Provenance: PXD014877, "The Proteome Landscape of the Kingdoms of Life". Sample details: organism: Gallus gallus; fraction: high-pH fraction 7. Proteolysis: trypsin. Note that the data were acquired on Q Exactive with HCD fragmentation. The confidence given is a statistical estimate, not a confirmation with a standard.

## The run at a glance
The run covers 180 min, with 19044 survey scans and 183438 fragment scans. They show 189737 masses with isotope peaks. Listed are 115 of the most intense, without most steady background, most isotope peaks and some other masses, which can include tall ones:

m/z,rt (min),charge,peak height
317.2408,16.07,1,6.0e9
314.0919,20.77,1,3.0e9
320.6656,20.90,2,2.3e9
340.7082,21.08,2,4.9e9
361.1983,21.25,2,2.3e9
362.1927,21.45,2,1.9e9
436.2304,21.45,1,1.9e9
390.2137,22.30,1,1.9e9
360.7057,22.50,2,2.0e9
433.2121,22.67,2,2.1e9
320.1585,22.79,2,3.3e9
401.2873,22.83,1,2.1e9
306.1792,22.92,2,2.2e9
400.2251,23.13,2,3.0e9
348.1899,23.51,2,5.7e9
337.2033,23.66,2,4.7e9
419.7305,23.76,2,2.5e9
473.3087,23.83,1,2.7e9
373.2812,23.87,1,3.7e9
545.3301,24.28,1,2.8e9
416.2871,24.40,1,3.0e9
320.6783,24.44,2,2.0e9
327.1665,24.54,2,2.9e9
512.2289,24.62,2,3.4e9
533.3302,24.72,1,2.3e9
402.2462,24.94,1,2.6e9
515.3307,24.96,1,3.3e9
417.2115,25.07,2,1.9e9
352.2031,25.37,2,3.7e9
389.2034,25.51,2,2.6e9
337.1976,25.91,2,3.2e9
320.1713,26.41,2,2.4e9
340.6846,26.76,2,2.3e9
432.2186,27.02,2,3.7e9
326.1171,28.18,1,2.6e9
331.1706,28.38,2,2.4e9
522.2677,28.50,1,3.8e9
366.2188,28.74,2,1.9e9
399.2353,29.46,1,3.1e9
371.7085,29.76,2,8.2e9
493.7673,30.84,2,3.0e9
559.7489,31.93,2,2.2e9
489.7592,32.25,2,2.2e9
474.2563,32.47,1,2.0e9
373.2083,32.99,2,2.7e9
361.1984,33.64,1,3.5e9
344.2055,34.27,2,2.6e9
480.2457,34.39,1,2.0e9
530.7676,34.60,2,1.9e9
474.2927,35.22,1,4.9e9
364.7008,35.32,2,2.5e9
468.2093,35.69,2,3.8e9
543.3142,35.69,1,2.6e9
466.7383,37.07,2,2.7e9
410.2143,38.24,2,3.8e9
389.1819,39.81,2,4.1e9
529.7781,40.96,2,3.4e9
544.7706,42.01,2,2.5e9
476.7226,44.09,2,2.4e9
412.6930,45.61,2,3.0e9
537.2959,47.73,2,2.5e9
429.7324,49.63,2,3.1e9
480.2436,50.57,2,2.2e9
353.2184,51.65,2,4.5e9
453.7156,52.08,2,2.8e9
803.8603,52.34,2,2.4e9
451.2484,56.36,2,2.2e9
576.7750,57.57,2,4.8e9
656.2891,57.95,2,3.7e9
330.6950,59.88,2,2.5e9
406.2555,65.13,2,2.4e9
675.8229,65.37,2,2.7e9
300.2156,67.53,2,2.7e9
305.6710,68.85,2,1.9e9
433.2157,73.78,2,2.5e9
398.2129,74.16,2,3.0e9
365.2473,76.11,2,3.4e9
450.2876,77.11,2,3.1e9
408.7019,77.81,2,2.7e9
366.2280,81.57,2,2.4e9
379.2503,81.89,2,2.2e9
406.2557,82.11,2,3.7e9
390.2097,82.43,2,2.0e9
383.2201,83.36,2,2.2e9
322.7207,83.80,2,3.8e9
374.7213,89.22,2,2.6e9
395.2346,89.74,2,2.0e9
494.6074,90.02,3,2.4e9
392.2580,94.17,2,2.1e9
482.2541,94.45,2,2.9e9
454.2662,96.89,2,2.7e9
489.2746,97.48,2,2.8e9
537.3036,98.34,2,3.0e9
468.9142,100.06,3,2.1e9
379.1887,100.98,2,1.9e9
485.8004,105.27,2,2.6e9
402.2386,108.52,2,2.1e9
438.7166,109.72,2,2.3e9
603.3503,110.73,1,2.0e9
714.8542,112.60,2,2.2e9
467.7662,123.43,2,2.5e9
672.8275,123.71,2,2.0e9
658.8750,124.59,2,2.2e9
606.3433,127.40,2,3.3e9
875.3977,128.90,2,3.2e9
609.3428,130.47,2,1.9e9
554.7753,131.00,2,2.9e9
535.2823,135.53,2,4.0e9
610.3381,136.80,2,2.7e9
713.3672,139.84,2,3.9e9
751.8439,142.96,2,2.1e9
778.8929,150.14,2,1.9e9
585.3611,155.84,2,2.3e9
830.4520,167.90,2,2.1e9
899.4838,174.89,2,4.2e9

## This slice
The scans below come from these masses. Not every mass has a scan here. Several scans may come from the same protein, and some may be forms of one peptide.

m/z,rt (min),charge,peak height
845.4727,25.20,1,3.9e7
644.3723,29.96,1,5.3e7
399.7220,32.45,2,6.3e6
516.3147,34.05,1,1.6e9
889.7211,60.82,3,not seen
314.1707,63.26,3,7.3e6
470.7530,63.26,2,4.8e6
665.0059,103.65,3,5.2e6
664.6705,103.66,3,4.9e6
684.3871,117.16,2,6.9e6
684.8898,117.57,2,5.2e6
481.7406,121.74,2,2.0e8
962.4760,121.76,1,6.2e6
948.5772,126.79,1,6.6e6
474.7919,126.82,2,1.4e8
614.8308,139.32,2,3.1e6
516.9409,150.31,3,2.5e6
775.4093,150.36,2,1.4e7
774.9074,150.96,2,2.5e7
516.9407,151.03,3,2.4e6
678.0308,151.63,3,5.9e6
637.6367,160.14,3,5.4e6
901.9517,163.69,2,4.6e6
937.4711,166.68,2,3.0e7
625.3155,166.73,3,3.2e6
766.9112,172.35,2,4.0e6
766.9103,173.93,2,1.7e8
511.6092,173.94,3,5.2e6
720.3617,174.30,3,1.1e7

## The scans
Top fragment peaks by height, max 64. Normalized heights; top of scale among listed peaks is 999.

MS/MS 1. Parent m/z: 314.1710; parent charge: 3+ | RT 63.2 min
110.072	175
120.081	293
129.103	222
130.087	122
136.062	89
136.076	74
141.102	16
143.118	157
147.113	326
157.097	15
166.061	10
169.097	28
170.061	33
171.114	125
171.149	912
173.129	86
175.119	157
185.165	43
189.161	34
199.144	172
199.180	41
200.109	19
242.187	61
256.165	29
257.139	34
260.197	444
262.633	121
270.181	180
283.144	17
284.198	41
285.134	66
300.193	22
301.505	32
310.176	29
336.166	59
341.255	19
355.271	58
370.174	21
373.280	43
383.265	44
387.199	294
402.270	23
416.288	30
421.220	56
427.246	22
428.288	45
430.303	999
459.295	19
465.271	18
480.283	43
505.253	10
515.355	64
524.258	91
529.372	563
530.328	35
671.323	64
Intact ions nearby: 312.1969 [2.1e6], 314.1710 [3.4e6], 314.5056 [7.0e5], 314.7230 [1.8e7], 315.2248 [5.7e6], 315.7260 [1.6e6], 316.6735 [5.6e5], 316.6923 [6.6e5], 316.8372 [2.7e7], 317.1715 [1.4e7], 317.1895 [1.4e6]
Labelled peaks: y3 387.199, imm(F) 120.081, a2 129.103, b3 270.181, imm(H) 110.072, y1 175.119, y4 2+ 262.633, y4 524.258, y5 671.323, a3 242.187, y5 2+ 336.166, y7 2+ 421.220, y3-NH3 370.174, b2 157.097
Rank 1: VGLFHPDR
Confidence: 0.95
Also possible: LVGFHPDR, probability 0.05

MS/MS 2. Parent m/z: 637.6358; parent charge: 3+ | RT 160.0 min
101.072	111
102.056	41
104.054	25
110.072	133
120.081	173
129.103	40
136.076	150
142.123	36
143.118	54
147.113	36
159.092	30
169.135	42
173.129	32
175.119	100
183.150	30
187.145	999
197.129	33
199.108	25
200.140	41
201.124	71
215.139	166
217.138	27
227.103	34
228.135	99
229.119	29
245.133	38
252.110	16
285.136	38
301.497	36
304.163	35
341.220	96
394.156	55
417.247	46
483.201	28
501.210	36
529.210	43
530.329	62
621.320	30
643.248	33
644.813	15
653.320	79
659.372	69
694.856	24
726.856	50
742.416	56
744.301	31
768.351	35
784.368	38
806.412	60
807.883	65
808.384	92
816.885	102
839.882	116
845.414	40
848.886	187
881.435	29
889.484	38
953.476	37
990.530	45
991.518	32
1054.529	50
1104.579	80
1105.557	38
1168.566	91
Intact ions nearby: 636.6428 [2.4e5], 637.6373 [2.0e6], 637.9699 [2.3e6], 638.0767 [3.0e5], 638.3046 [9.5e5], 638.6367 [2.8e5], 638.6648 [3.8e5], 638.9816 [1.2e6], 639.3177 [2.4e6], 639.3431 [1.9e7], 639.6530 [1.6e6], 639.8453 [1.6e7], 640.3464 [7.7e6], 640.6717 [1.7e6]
Labelled peaks: a2 187.145, y13 2+ 848.886, imm(F) 120.081, b2 215.139, imm(H) 110.072, y13-H2O 2+ 839.882, y13-CH4SO 2+ 816.885, y1 175.119, y9 1168.566, y10 2+ 653.320, y5 659.372, y4 530.329, y6 806.412, y6-CH4SO 742.416, y8 1054.529, y11 2+ 726.856, y3 417.247, y8-CH4SO 990.530, imm(E) 102.056, y12 2+ 784.368, int. FH 285.136, y7-CH4SO 889.484, y7 953.476, y2 304.163, b2-H2O 197.129, y10-CH4SO 2+ 621.320, imm(M) 104.054, y11-CH4SO 2+ 694.856, int. HN 252.110, y10-NH3 2+ 644.813
Rank 1: TIEDFHNTFM(ox)ELIER
Confidence: 0.99
Also possible: n/a

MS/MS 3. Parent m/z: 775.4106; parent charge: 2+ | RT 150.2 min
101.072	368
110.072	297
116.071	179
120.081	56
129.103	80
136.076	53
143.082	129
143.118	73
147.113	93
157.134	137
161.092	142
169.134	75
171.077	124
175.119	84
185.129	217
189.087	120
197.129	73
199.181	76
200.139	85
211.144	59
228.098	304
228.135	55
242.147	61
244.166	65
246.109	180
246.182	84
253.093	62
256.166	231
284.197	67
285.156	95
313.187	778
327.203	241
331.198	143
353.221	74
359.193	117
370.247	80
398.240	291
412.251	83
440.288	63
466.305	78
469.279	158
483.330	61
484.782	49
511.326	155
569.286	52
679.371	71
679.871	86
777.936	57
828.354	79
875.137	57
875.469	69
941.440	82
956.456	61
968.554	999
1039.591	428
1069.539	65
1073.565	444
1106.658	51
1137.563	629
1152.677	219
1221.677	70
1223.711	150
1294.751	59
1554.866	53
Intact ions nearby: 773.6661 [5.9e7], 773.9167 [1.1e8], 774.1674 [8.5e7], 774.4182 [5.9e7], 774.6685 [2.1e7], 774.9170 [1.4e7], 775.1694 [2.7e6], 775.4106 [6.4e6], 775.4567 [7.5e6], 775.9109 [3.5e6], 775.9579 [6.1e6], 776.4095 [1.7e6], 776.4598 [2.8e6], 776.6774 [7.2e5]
Labelled peaks: b3 313.187, y9 1137.563, y9-CH4SO 1073.565, imm(Q) 101.072, b2 185.129, a2 157.134, y1 175.119, b4 412.251, y7 941.440, y6 828.354, imm(Y) 136.076, y9 2+ 569.286
Rank 1: ALQVPVLVEYM(ox)DR isolated at M+1
Confidence: 0.99
Also possible: n/a

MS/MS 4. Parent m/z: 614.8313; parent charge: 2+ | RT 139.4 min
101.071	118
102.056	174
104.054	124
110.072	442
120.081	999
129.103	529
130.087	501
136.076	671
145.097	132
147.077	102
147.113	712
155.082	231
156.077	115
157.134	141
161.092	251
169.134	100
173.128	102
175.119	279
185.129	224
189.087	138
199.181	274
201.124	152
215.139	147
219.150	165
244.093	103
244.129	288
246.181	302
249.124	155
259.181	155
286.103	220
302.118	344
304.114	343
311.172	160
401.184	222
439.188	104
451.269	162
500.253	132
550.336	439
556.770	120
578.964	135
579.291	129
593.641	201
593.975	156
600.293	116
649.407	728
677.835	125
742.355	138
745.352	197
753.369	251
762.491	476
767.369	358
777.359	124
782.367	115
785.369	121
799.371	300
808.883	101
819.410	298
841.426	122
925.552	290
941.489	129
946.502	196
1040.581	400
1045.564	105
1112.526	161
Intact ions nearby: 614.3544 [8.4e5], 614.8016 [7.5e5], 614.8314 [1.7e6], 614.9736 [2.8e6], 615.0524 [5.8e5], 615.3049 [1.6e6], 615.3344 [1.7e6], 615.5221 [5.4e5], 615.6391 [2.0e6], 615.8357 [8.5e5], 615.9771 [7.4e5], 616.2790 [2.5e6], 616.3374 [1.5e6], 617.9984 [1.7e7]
Labelled peaks: y5 649.407, imm(Y) 136.076, y6 762.491, y4 550.336, y8 1040.581, b3 304.114, y7 925.552, y1 175.119, a2 161.092, b3-H2O 286.103, y3 451.269, b2 189.087
Rank 1: TSDYLVVYLR
Confidence: 0.99
Also possible: n/a

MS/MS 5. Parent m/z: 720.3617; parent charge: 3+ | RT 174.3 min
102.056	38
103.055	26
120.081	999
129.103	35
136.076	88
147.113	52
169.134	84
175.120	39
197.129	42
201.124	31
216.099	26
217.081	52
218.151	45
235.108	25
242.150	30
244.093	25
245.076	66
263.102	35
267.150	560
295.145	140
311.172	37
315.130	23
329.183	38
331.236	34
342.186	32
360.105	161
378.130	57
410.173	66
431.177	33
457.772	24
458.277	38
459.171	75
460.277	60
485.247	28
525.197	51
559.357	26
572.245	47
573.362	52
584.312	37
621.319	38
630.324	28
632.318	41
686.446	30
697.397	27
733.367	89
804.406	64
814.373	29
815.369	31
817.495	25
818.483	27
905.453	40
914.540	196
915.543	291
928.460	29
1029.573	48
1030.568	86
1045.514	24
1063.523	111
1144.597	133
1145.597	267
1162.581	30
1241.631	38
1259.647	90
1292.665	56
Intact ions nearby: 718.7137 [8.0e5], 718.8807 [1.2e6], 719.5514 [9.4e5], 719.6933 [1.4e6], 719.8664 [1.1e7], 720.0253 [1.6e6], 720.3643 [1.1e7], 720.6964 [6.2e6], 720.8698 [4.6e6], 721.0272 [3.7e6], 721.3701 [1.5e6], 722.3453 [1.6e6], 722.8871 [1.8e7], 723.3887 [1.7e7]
Labelled peaks: imm(F) 120.081, b3 360.105, y10-H2O 1144.597, y9 1063.523, y11 1259.647, y5 733.367, imm(Y) 136.076, int. PV-CO 169.134, b4 459.171, b2 245.076, y6 804.406, a2 217.081, int. PV 197.129, y4 632.318, y7 905.453, y1 175.120, y11-H2O 2+ 621.319, y11-H2O 1241.631, int. LQS 329.183, imm(E) 102.056, int. LQS-H2O 311.172, a4 431.177, int. SL 201.124, int. LQ 242.150, y10 1162.581, y3 485.247, y11 2+ 630.324, int. QS 216.099, y9-H2O 1045.514
Rank 1: DEDVLQSLPVGTTATFYFR
Confidence: 0.99
Also possible: n/a

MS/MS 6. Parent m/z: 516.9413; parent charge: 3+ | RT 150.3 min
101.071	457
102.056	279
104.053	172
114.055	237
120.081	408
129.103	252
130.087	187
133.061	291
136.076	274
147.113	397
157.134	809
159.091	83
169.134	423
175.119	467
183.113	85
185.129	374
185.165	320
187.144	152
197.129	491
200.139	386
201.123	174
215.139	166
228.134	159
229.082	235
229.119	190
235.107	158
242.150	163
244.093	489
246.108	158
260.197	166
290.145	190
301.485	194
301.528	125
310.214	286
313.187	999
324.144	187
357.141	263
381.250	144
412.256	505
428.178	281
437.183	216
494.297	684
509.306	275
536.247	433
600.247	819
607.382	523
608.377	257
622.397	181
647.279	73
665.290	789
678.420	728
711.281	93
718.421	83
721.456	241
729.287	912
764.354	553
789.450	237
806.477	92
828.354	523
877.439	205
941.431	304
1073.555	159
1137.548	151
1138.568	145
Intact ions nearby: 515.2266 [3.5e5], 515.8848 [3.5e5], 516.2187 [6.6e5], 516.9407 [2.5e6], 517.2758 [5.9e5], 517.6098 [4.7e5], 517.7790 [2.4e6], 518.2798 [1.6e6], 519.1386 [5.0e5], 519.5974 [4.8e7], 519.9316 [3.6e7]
Labelled peaks: b3 313.187, y5 729.287, y4 600.247, a2 157.134, y5-CH4SO 665.290, y6-CH4SO 764.354, y6 828.354, b4 412.256, y1 175.119, imm(Q) 101.071, y4-CH4SO 536.247, b2 185.129, y7 941.431, int. PVL 310.214, imm(E) 102.056, b5 509.306, imm(Y) 136.076, b6 608.377, b7 721.456, y3 437.183, y7-CH4SO 877.439, y2 290.145, imm(M) 104.053, y9-CH4SO 1073.555, y9 1137.548, y5-H2O 711.281
Rank 1: ALQVPVLVEYM(ox)DR
Confidence: 0.99
Also possible: n/a

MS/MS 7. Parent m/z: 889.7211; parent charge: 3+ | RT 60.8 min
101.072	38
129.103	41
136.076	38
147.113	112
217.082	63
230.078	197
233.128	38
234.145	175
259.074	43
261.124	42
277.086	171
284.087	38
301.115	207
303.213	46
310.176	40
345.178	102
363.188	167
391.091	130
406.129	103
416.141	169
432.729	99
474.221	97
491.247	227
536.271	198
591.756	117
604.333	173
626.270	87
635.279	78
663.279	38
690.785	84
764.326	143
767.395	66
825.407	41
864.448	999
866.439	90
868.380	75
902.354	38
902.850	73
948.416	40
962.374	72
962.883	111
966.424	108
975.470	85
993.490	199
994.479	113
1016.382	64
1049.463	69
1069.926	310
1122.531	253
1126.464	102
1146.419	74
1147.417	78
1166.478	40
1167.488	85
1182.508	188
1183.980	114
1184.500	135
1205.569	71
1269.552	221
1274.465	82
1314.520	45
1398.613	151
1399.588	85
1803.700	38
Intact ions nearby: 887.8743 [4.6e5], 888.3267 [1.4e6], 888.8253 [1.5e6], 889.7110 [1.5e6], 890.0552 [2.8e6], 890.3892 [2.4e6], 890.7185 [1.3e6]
Labelled peaks: y7 864.448, y9 1122.531, y4 491.247, y8 993.490, int. DN 230.078, b11 1182.508, y2 234.145, y5 604.333, int. EM(ox) 277.086, y3 363.188, y11 1398.613, b7 764.326, b11 2+ 591.756, y1 147.113, b9 966.424, int. EM(ox)E 406.129, y3-H2O 345.178, y7 2+ 432.729, y4-NH3 474.221, b12-H2O 2+ 626.270, b13-H2O 2+ 690.785, precursor-CH4SO 3+ 868.380, b16 2+ isotope 902.850, y10-CH4SO 1205.569, b10-H2O 1049.463, y6 767.395, int. TD 217.082, int. EM(ox)-H2O 259.074, int. PY 261.124, y1-H2O 129.103, b9-H2O 948.416, b16 2+ 902.354, int. PY-CO 233.128, imm(Q) 101.072, b16 1803.700, b6 663.279, imm(Y) 136.076
Rank 1: APQHDNTTTTDSEM(ox)EEPYLQESK
Confidence: 0.99
Also possible: n/a

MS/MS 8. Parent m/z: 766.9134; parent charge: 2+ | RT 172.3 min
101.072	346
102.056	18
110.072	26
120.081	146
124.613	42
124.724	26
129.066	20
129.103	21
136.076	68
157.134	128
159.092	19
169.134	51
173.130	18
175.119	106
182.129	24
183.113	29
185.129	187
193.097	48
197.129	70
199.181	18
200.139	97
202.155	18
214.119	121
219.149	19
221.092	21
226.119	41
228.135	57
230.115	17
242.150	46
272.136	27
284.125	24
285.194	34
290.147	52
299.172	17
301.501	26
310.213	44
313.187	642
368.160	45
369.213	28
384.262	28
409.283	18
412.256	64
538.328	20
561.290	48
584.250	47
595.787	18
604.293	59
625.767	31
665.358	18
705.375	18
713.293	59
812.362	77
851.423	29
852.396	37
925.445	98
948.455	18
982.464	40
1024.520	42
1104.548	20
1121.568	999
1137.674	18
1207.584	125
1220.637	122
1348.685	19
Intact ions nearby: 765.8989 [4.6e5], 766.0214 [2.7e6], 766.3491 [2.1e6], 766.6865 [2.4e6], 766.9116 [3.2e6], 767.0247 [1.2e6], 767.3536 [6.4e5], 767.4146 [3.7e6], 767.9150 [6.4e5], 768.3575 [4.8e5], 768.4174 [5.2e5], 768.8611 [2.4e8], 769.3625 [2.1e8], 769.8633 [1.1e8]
Compared with scan 6, the neutral mass is about 15.99 Da lighter. Shared peaks include scan 6's b2, b3, b4, y1 and y2. Moved by the same mass: that scan's y4 to 584.250, y5 to 713.293, y6 to 812.362, y7 to 925.445, y9 to 1121.568.
Labelled peaks: y9 1121.568, b3 313.187, imm(Q) 101.072, b2 185.129, a2 157.134, y10 1220.637, y1 175.119, y7 925.445, int. QV-CO 200.139, y6 812.362, int. VP 197.129, imm(Y) 136.076, b4 412.256, y5 713.293, int. QV 228.135, y2 290.147, int. VP-CO 169.134, y9 2+ 561.290, y4 584.250, int. LQ 242.150, int. PVL 310.213, y8 1024.520, a3 285.194, a4 384.262, y2-H2O 272.136, y9-NH3 1104.548, int. PVLVE 538.328, y11 1348.685, int. VPVL 409.283, imm(E) 102.056
Rank 1: ALQVPVLVEYMDR
Confidence: 0.99
Also possible: n/a

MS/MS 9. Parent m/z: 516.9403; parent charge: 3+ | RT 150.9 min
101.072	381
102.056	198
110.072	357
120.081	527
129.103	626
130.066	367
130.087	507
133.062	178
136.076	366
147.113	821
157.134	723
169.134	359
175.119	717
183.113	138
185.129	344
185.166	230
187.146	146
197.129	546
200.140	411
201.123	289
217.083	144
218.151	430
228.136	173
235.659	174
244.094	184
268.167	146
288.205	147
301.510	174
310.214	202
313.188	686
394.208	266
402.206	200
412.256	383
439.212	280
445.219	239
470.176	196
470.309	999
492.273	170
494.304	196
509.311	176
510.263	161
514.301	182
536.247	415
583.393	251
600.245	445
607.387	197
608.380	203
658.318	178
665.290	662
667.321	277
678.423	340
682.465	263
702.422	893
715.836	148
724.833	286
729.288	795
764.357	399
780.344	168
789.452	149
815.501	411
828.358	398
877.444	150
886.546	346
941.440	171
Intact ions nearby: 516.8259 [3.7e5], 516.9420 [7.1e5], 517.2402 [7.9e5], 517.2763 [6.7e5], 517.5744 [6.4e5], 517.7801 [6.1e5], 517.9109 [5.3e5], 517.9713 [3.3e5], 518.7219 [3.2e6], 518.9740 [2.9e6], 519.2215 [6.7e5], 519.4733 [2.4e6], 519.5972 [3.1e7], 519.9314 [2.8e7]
The same precursor as scan 6. Recurring here: scan 6's b4, b5, b6, y1, y4, y5, y6 and y7.
Labelled peaks: y5 729.288, a2 157.134, y1 175.119, b3 313.188, y5-CH4SO 665.290, y4 600.245, y4-CH4SO 536.247, y6-CH4SO 764.357, y6 828.358, b4 412.256, imm(Q) 101.072, imm(Y) 136.076, b2 185.129, b6 608.380, int. PVL 310.214, imm(E) 102.056, b5 509.311, y7 941.440, y7-CH4SO 877.444
Rank 1: ALQVPVLVEYM(ox)DR
Confidence: 0.99
Also possible: n/a

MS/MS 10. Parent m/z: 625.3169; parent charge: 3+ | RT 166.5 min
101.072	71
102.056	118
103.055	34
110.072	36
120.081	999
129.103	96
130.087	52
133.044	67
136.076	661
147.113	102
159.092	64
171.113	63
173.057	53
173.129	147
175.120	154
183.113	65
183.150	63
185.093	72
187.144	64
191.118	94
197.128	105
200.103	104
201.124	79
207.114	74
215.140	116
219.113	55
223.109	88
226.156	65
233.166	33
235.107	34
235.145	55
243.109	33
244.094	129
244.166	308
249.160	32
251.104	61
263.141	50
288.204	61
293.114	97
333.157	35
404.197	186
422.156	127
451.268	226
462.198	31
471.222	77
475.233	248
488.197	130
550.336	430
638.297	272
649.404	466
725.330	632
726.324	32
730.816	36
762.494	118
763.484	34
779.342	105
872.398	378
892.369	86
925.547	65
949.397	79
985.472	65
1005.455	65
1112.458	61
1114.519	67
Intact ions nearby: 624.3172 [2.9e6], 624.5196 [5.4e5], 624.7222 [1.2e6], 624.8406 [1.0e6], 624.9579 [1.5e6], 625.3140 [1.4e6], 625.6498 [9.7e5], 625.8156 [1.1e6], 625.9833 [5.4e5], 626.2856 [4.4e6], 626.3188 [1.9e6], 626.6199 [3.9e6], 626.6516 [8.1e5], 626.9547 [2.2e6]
Against scan 4, the neutral mass is about 645.28 Da heavier. Shared peaks include scan 4's y1, y3, y4, y5, y6 and y7. Shifted by that mass: scan 4's b3 to 949.397 (b9 here).
Labelled peaks: imm(F) 120.081, imm(Y) 136.076, y5 649.404, y4 550.336, y3 451.268, y1 175.120, int. PSTSD 488.197, int. NE 244.094, y6 762.494, imm(E) 102.056, a2 191.118, b9 949.397, int. PS 185.093, y7 925.547, y2 288.204, b10 1112.458, b2 219.113, int. VY-CO 235.145, int. VY 263.141, b3 333.157, b4 462.198
Rank 1: AFNEPSTSDYLVVYLR
Confidence: 0.99
Also possible: n/a

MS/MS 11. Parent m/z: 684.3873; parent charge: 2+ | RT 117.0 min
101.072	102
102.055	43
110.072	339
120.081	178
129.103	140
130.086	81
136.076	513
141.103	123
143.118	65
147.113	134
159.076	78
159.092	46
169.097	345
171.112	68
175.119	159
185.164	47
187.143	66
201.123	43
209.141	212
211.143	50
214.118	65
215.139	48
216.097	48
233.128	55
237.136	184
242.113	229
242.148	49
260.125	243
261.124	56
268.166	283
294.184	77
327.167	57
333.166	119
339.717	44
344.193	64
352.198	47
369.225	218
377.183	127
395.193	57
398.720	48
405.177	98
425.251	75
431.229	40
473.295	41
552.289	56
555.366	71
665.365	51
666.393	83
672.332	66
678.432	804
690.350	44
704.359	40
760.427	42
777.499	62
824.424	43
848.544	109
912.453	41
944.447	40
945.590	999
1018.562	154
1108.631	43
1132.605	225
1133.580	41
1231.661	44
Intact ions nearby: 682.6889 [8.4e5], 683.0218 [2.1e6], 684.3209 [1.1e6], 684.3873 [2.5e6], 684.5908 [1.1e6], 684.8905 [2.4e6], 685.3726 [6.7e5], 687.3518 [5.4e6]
Labelled peaks: y9 945.590, y6 678.432, imm(Y) 136.076, int. PA 169.097, int. PAV 268.166, b3 260.125, b3-H2O 242.113, y3 369.225, y1 175.119, int. PA-CO 141.103, y8 848.544, b4-H2O 405.177, b2 159.076, int. VPP 294.184, int. AV 171.112, b7-H2O 672.332, int. AV-CO 143.118, y7 777.499, int. YP 261.124, int. YP-CO 233.128, int. PI 211.143, y3-NH3 352.198, b7 690.350, y6 2+ 339.717, y10 1108.631, y9 2+ 473.295, int. YPAV 431.229
Rank 1: TGTYPAVPIVPPR
Confidence: 0.99
Also possible: n/a

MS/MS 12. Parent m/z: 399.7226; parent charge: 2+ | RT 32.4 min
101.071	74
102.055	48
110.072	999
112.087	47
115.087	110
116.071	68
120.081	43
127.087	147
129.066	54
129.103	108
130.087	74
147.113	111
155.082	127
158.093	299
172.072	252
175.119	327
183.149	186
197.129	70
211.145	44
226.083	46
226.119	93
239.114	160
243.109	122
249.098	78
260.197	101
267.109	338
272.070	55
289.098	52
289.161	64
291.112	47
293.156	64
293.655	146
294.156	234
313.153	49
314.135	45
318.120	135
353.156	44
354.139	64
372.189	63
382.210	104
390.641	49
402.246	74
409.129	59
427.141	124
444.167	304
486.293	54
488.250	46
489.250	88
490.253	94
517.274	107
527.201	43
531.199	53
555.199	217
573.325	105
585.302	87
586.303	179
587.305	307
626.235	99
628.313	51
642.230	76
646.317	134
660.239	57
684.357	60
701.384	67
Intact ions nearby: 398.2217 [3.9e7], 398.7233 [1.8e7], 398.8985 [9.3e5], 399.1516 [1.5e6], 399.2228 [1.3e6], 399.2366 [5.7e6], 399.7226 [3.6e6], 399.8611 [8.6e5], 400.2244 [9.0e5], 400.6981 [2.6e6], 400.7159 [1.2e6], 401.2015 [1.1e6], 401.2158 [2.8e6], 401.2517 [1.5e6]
Labelled peaks: y1 147.113, y1-H2O 129.103, y5 573.325, y2 260.197, b2 226.119, imm(Q) 101.071, y1-NH3 130.087, y6 701.384, y6-NH3 684.357, y4 486.293, b3 313.153, imm(E) 102.055
Rank 1: PQSPEIK
Confidence: 0.80
Also possible: n/a

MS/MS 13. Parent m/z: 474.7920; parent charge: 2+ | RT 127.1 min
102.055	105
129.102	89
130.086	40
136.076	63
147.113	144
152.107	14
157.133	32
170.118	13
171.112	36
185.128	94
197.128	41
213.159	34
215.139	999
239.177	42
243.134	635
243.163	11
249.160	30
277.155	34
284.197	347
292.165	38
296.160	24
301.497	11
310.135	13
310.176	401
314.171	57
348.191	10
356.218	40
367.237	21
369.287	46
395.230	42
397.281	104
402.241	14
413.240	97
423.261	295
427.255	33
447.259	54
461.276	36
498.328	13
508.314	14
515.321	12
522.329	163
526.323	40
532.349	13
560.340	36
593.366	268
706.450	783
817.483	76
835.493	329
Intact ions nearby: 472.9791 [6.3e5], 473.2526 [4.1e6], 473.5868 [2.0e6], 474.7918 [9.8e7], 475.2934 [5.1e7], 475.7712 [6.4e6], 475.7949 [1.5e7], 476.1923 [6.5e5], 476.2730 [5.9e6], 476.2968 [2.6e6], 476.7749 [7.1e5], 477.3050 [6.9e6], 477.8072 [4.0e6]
Labelled peaks: a2 215.139, y6 706.450, b2 243.134, y2 310.176, int. LAV 284.197, y7 835.493, y3 423.261, y5 593.366, y4 522.329, y1 147.113, imm(E) 102.055, int. LAVL 397.281, int. ELAV 413.240, int. LA 185.128, y1-H2O 129.102, y7-H2O 817.483, imm(Y) 136.076, int. ELA 314.171, int. AVLY 447.259, y1-NH3 130.086, b3 356.218, b5 526.323, y2-H2O 292.165, int. AV 171.112, int. LY 277.155, int. VL 213.159, b4 427.255, int. LA-CO 157.133, int. LY-CO 249.160, int. ELA-H2O 296.160, b5-H2O 508.314, a5 498.328
Rank 1: LELAVLYK
Confidence: 0.99
Also possible: n/a

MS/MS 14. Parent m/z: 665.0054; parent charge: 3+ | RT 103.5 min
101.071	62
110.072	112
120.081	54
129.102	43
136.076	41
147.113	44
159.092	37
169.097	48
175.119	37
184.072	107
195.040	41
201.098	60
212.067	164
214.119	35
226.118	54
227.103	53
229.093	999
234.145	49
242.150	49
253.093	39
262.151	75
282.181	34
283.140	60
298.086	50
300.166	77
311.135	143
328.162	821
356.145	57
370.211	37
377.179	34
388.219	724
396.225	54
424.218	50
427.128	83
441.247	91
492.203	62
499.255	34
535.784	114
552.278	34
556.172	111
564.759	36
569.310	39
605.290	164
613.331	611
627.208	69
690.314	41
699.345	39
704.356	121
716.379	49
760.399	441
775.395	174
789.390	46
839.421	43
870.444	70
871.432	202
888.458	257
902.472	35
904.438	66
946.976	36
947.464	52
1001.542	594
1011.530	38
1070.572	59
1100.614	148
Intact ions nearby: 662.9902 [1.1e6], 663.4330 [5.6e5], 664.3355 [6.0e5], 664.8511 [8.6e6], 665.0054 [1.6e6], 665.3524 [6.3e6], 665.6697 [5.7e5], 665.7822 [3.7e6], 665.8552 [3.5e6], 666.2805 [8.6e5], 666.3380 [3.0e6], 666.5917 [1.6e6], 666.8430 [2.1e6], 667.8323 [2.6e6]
Labelled peaks: imm(H) 110.072, imm(Q) 101.071, imm(F) 120.081, b2-H2O 169.097, y13 2+ 839.421, imm(Y) 136.076, y1 175.119, y15 2+ 946.976
Rank 1: VSQSQEHQQYITFLQR isolated at M+1
Confidence: 0.25
Also possible: KPQSFQFPRTNSQYHK, probability 0.20

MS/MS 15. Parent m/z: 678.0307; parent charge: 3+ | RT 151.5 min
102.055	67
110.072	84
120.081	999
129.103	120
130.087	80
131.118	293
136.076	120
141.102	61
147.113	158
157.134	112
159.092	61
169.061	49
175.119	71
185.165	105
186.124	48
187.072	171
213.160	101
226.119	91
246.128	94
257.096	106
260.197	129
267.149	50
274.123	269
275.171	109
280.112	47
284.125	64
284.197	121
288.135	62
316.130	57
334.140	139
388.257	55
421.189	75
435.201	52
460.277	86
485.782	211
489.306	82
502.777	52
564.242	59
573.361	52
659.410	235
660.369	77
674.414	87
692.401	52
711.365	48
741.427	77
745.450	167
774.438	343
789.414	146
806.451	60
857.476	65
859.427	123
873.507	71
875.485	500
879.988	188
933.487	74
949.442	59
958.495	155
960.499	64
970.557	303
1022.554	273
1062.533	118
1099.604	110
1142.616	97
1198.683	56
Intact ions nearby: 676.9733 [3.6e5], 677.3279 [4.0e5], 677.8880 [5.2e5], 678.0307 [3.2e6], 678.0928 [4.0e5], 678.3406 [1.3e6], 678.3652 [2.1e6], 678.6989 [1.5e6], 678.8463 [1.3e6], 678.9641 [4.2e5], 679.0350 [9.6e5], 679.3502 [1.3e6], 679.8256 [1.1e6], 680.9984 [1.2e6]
Labelled peaks: imm(F) 120.081, y9 970.557, b2 274.123, y9 2+ 485.782, y15 2+ 879.988, y7 745.450, y1 147.113, y2 260.197, y1-H2O 129.103, b8 1062.533, y10 1099.604, a2 246.128, int. PQ 226.119, y6 674.414, y4 460.277, y1-NH3 130.087, b3 421.189, b7 933.487, y8 873.507, imm(E) 102.055, y14 2+ 806.451, y5 573.361, y12 2+ 692.401
Rank 1: LC(cam)FLDK(cam)VEPQATIAEIK
Confidence: 0.75
Also possible: n/a

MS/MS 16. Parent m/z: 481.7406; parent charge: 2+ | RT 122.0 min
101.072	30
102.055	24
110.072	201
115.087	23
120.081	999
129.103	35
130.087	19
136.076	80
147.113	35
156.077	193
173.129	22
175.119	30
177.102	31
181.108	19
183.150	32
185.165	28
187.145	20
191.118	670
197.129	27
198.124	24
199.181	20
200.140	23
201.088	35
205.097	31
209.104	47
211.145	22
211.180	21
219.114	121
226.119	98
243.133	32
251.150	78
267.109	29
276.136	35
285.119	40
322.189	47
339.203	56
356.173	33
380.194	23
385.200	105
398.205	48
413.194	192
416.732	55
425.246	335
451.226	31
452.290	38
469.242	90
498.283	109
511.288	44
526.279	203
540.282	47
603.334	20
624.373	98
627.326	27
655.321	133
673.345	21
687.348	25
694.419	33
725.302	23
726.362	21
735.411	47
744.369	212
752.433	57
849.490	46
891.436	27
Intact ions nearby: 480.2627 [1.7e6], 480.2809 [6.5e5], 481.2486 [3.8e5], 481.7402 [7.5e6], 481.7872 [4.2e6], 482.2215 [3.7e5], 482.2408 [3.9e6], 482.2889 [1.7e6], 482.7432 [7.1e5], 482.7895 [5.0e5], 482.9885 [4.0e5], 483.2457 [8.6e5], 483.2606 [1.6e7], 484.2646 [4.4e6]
Labelled peaks: imm(F) 120.081, a2 191.118, imm(H) 110.072, int. GFAH 413.194, b2 219.114, y4-H2O 2+ 226.119, y4 469.242, int. HL 251.150, int. AH 209.104, y5 540.282, int. AHL 322.189, b3 276.136, y2-H2O 201.088, int. FAH 356.173, int. LE 243.133, int. FG 205.097, int. FG-CO 177.102, y4-H2O 451.226, y8 891.436, y6 687.348, imm(E) 102.055, int. HLE 380.194, int. AH-CO 181.108
Rank 1: AFGFAHLEA
Confidence: 0.95
Also possible: n/a

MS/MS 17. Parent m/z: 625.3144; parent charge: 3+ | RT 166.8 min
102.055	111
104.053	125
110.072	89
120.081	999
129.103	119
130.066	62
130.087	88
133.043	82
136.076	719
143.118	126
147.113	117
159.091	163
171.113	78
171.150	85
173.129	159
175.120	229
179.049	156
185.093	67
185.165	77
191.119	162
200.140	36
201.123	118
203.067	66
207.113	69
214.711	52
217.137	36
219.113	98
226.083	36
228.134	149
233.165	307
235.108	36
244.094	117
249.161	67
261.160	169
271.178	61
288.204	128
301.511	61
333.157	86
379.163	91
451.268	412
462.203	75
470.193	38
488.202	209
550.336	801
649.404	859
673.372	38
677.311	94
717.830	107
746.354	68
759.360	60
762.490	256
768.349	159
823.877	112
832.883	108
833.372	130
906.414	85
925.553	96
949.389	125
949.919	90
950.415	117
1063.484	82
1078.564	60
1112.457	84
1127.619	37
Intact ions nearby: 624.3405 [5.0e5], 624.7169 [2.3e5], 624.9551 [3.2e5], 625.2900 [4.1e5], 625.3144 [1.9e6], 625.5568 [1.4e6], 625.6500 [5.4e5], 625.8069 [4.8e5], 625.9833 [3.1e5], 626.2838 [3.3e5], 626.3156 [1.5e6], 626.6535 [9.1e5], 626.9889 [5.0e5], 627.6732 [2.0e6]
The same precursor as scan 10 and at about the same time. The peaks in common include that scan's b10, y1, y2, y3, y4, y5, y6 and y7.
Labelled peaks: imm(F) 120.081, y5 649.404, y4 550.336, imm(Y) 136.076, y3 451.268, y6 762.490, y1 175.120, int. PSTSD 488.202, a2 191.119, y2 288.204, b9 949.389, int. NE 244.094, imm(E) 102.055, b2 219.113, y7 925.553, b3 333.157, b10 1112.457, b4 462.203, int. PS 185.093, int. SD 203.067, y2-NH3 271.178, y9 1127.619, int. NE-H2O 226.083
Rank 1: AFNEPSTSDYLVVYLR
Confidence: 0.99
Also possible: n/a

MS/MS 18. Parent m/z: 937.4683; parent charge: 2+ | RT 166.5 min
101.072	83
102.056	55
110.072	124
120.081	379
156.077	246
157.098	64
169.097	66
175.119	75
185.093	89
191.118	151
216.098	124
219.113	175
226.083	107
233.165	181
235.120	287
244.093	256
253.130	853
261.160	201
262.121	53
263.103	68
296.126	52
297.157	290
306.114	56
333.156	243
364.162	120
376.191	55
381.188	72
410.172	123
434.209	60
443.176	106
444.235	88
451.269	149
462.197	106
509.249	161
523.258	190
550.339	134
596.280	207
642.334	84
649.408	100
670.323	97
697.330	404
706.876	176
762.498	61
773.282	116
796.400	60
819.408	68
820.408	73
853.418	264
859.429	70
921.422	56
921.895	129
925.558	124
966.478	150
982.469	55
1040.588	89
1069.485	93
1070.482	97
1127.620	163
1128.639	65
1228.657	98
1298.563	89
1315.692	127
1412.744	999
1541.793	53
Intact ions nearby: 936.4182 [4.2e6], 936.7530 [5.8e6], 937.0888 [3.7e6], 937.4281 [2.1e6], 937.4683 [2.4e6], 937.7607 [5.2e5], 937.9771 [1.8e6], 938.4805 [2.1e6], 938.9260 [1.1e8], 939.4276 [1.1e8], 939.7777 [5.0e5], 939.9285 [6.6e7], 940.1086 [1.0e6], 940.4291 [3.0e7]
The same neutral mass as scan 17, at another charge and at about the same time. The peaks in common include scan 17's b4, y1, y3, y4, y5, y6, y7 and y9.
Labelled peaks: y12 1412.744, imm(F) 120.081, b3 333.156, y12 2+ 706.876, b2 219.113, y9 1127.620, a2 191.118, y3 451.269, y4 550.339, y11 1315.692, y7 925.558, b4 462.197, y5 649.408, y10 1228.657, y8 1040.588, y1 175.119, y14-H2O 2+ 819.408, y6 762.498, imm(E) 102.056, y13 1541.793
Rank 1: AFNEPSTSDYLVVYLR
Confidence: 0.99
Also possible: n/a

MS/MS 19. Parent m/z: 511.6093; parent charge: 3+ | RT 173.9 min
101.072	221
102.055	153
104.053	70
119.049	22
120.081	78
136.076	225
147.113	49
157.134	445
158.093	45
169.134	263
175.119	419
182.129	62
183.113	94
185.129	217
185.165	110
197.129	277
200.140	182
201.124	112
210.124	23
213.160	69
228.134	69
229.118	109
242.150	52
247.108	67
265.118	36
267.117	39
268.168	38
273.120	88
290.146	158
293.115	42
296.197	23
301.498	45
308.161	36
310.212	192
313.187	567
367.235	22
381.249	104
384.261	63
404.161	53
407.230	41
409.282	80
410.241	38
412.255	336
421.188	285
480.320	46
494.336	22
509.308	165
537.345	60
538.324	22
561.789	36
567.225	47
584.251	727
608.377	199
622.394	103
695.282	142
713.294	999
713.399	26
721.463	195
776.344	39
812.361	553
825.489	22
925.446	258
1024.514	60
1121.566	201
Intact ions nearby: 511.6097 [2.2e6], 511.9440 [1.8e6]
The same neutral mass as scan 8, in a different charge state, but 2 min later. Shared peaks include scan 8's y1, y2, y4, y5, y6, y7, y8 and y9.
Labelled peaks: y5 713.294, y4 584.251, b3 313.187, y6 812.361, a2 157.134, y1 175.119, b4 412.255, y3 421.188, int. VP 197.129, int. VP-CO 169.134, y7 925.446, imm(Y) 136.076, imm(Q) 101.072, b2 185.129, y9 1121.566, b6 608.377, b7 721.463, int. PVL 310.212, int. QV-CO 200.140, b5 509.308, y2 290.146, imm(E) 102.055, y5-H2O 695.282, int. VE-CO 201.124, int. VL-CO 185.165, int. VE 229.118, y2-NH3 273.120, int. VPVL 409.282, imm(M) 104.053, int. VL 213.160, int. QV 228.134, a4 384.261, y8 1024.514, y3-NH3 404.161, int. LQ 242.150, y4-NH3 567.225, y1-NH3 158.093, int. EY 293.115, int. EY-CO 265.118, int. VPV 296.197, int. PVLVE 538.324
Rank 1: ALQVPVLVEYMDR
Confidence: 0.99
Also possible: n/a

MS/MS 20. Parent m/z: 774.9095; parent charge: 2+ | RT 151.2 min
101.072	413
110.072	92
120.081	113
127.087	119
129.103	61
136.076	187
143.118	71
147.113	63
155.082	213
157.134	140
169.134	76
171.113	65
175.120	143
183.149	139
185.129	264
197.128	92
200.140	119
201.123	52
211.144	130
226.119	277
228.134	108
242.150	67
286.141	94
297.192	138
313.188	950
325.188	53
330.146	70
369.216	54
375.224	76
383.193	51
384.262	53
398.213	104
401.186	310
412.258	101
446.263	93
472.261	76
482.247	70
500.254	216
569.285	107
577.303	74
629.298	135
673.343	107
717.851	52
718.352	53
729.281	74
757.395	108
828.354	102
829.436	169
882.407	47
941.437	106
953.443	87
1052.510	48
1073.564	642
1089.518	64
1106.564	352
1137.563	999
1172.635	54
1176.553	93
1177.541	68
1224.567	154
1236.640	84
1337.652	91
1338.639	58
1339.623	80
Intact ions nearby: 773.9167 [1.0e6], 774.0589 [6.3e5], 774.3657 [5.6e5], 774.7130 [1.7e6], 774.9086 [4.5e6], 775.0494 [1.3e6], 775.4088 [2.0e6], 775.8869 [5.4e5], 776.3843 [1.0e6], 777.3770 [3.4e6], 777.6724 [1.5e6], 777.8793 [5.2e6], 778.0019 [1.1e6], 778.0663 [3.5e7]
Same neutral mass as scan 6, at another charge. The peaks in common include scan 6's b2, b3, b4, y1, y5, y6, y7 and y9.
Labelled peaks: y9 1137.563, b3 313.188, y9-CH4SO 1073.564, imm(Q) 101.072, b2 185.129, imm(Y) 136.076, y1 175.120, a2 157.134, y9 2+ 569.285, y7 941.437, y6 828.354, b4 412.258, y10 1236.640, y5 729.281, y10-CH4SO 1172.635, a4 384.262, int. QVP 325.188
Rank 1: ALQVPVLVEYM(ox)DR
Confidence: 0.99
Also possible: n/a

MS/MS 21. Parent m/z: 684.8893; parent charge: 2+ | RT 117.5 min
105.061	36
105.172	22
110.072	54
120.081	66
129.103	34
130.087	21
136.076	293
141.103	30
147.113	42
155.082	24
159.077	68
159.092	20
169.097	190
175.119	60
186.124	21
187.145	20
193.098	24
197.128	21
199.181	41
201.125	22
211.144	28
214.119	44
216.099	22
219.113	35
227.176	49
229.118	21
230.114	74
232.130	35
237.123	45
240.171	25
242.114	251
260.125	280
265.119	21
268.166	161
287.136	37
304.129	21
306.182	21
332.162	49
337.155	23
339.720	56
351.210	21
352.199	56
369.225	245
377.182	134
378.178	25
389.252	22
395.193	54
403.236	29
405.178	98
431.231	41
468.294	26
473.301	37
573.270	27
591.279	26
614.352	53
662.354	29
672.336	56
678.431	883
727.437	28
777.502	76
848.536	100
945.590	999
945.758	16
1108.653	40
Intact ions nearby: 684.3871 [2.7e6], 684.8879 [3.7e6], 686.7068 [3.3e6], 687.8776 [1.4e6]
Labelled peaks: y9 945.590, y6 678.431, imm(Y) 136.076, b3 260.125, b3-H2O 242.114, y3 369.225, int. PA 169.097, int. PAV 268.166, y8 848.536, b4-H2O 405.178, y7 777.502, b2 159.077, y1 175.119, y3-NH3 352.199, b7-H2O 672.336, y6 2+ 339.720, int. YPA 332.162, int. TY-CO 237.123, int. YPAV 431.231, y10 1108.653, y9 2+ 473.301, a3 232.130, int. PA-CO 141.103, int. PI 211.144, b6-H2O 573.270, b6 591.279, y4 468.294, y7 2+ 389.252, int. VP 197.128, int. TY 265.119
Rank 1: TGTYPAVPIVPPR isolated at M+1
Confidence: 0.99
Also possible: n/a

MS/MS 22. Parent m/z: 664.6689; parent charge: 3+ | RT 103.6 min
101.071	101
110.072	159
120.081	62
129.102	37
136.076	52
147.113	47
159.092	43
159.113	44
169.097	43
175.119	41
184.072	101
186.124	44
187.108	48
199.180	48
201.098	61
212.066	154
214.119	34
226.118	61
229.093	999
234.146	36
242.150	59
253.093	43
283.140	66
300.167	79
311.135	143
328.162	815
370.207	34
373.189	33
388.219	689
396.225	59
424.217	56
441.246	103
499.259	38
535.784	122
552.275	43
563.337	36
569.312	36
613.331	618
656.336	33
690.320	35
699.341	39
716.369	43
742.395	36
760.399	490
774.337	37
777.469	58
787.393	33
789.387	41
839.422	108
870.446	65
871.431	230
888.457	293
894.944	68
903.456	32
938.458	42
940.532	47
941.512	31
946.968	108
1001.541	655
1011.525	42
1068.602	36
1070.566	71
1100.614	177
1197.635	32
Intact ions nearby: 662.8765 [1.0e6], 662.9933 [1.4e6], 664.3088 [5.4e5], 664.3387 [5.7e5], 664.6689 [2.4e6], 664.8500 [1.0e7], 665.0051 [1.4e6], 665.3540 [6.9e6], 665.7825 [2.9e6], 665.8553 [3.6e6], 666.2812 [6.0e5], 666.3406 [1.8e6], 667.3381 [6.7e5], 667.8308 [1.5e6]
Labelled peaks: imm(H) 110.072, y15 2+ 946.968, y13 2+ 839.422, imm(Q) 101.071, y14-NH3 2+ 894.944, imm(F) 120.081, y6 777.469, imm(Y) 136.076, b2 187.108, y7 940.532, a2 159.113, b2-H2O 169.097, y15-NH3 2+ 938.458, y1 175.119, y4 563.337, y8 1068.602, y12-NH3 2+ 787.393, y14 2+ 903.456
Rank 1: VSQSQEHQQYITFLQR
Confidence: 0.90
Also possible: n/a

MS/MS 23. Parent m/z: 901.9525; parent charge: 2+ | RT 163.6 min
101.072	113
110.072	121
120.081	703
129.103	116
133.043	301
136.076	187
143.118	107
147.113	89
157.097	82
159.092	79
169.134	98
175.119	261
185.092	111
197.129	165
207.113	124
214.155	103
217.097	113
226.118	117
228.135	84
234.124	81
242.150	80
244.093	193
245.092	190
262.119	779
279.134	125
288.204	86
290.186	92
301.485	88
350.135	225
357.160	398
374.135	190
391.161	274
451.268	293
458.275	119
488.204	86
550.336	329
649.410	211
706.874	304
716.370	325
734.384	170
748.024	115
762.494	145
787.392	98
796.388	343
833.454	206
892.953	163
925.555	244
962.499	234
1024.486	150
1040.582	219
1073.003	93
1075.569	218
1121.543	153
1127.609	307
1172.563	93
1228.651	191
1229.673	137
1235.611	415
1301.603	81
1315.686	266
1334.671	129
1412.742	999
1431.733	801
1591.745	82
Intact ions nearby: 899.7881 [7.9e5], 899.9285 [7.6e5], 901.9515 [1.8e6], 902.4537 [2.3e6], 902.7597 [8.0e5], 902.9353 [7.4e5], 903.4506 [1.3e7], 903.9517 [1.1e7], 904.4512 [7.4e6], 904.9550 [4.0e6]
Relative to scan 17, this peptide measures about 71.03 Da lighter. The peaks in common include that scan's y1, y2, y3, y4, y5, y6, y7 and y9. Moved by the same mass: that scan's b3 to 262.119 (b2 here), b4 to 391.161 (b3 here).
Labelled peaks: y12 1412.742, b2 262.119, imm(F) 120.081, y4 550.336, y9 1127.609, y12 2+ 706.874, y3 451.268, b3 391.161, y11 1315.686, y1 175.119, y7 925.555, y8 1040.582, y5 649.410, int. NE 244.093, y10 1228.651, b2-NH3 245.092, b3-NH3 374.135, imm(Y) 136.076, precursor-H2O 2+ 892.953, y6 762.494, int. PS 185.092, y2 288.204, int. PS-CO 157.097, a2 234.124
Rank 1: FNEPSTSDYLVVYLR
Confidence: 0.99
Also possible: n/a

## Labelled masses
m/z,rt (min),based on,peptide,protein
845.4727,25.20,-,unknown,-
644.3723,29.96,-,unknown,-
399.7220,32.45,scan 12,PQSPEIK (uncertain),-
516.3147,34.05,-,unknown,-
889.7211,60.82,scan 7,APQHDNTTTTDSEM(ox)EEPYLQESK,PHC2
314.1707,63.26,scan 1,VGLFHPDR,PHC2
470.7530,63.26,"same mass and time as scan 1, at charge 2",VGLFHPDR,PHC2
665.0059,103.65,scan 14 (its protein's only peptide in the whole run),VSQSQEHQQYITFLQR isolated at M+1 (only a guess),"GPAM, if the peptide is right (rests on one peptide)"
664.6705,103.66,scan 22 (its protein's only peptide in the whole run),VSQSQEHQQYITFLQR,GPAM (rests on one peptide)
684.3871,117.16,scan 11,TGTYPAVPIVPPR,AGPAT4
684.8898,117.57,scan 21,TGTYPAVPIVPPR isolated at M+1,AGPAT4
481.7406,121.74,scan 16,AFGFAHLEA,OTUB1
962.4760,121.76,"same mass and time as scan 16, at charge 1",AFGFAHLEA,OTUB1
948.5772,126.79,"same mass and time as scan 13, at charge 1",LELAVLYK,OTUB1
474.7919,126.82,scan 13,LELAVLYK,OTUB1
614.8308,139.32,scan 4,TSDYLVVYLR,OTUB1
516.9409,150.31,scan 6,ALQVPVLVEYM(ox)DR,OTUB1
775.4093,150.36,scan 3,ALQVPVLVEYM(ox)DR isolated at M+1,OTUB1
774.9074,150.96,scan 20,ALQVPVLVEYM(ox)DR,OTUB1
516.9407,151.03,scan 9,ALQVPVLVEYM(ox)DR,OTUB1
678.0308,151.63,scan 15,LC(cam)FLDK(cam)VEPQATIAEIK (uncertain),"Very-long-chain enoyl-CoA reductase (A0A8V0XI24), if the peptide is right"
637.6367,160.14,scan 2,TIEDFHNTFM(ox)ELIER,OTUB1
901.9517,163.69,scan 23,FNEPSTSDYLVVYLR,OTUB1
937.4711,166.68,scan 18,AFNEPSTSDYLVVYLR,OTUB1
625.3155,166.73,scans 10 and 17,AFNEPSTSDYLVVYLR,OTUB1
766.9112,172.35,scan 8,ALQVPVLVEYMDR,OTUB1
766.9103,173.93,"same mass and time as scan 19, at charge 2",ALQVPVLVEYMDR,OTUB1
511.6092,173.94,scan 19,ALQVPVLVEYMDR,OTUB1
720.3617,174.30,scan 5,DEDVLQSLPVGTTATFYFR,Very-long-chain enoyl-CoA reductase (A0A8V0XI24)

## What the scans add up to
- Scans 1 and 7: 2 peptides of Polyhomeotic homolog 2 (PHC2, A0A8V0YVZ7). These scans cover residues 540-562 and 607-614 of its 796 residues.
- Scans 2, 3, 4, 6, 8, 9, 10, 13, 16, 17, 18, 19, 20 and 23: 7 peptides of ubiquitinyl hydrolase 1 (OTUB1, A0A8V0X5G9). These scans cover residues 123-130, 166-174, 205-219, 232-247 and 297-309 of its 342 residues.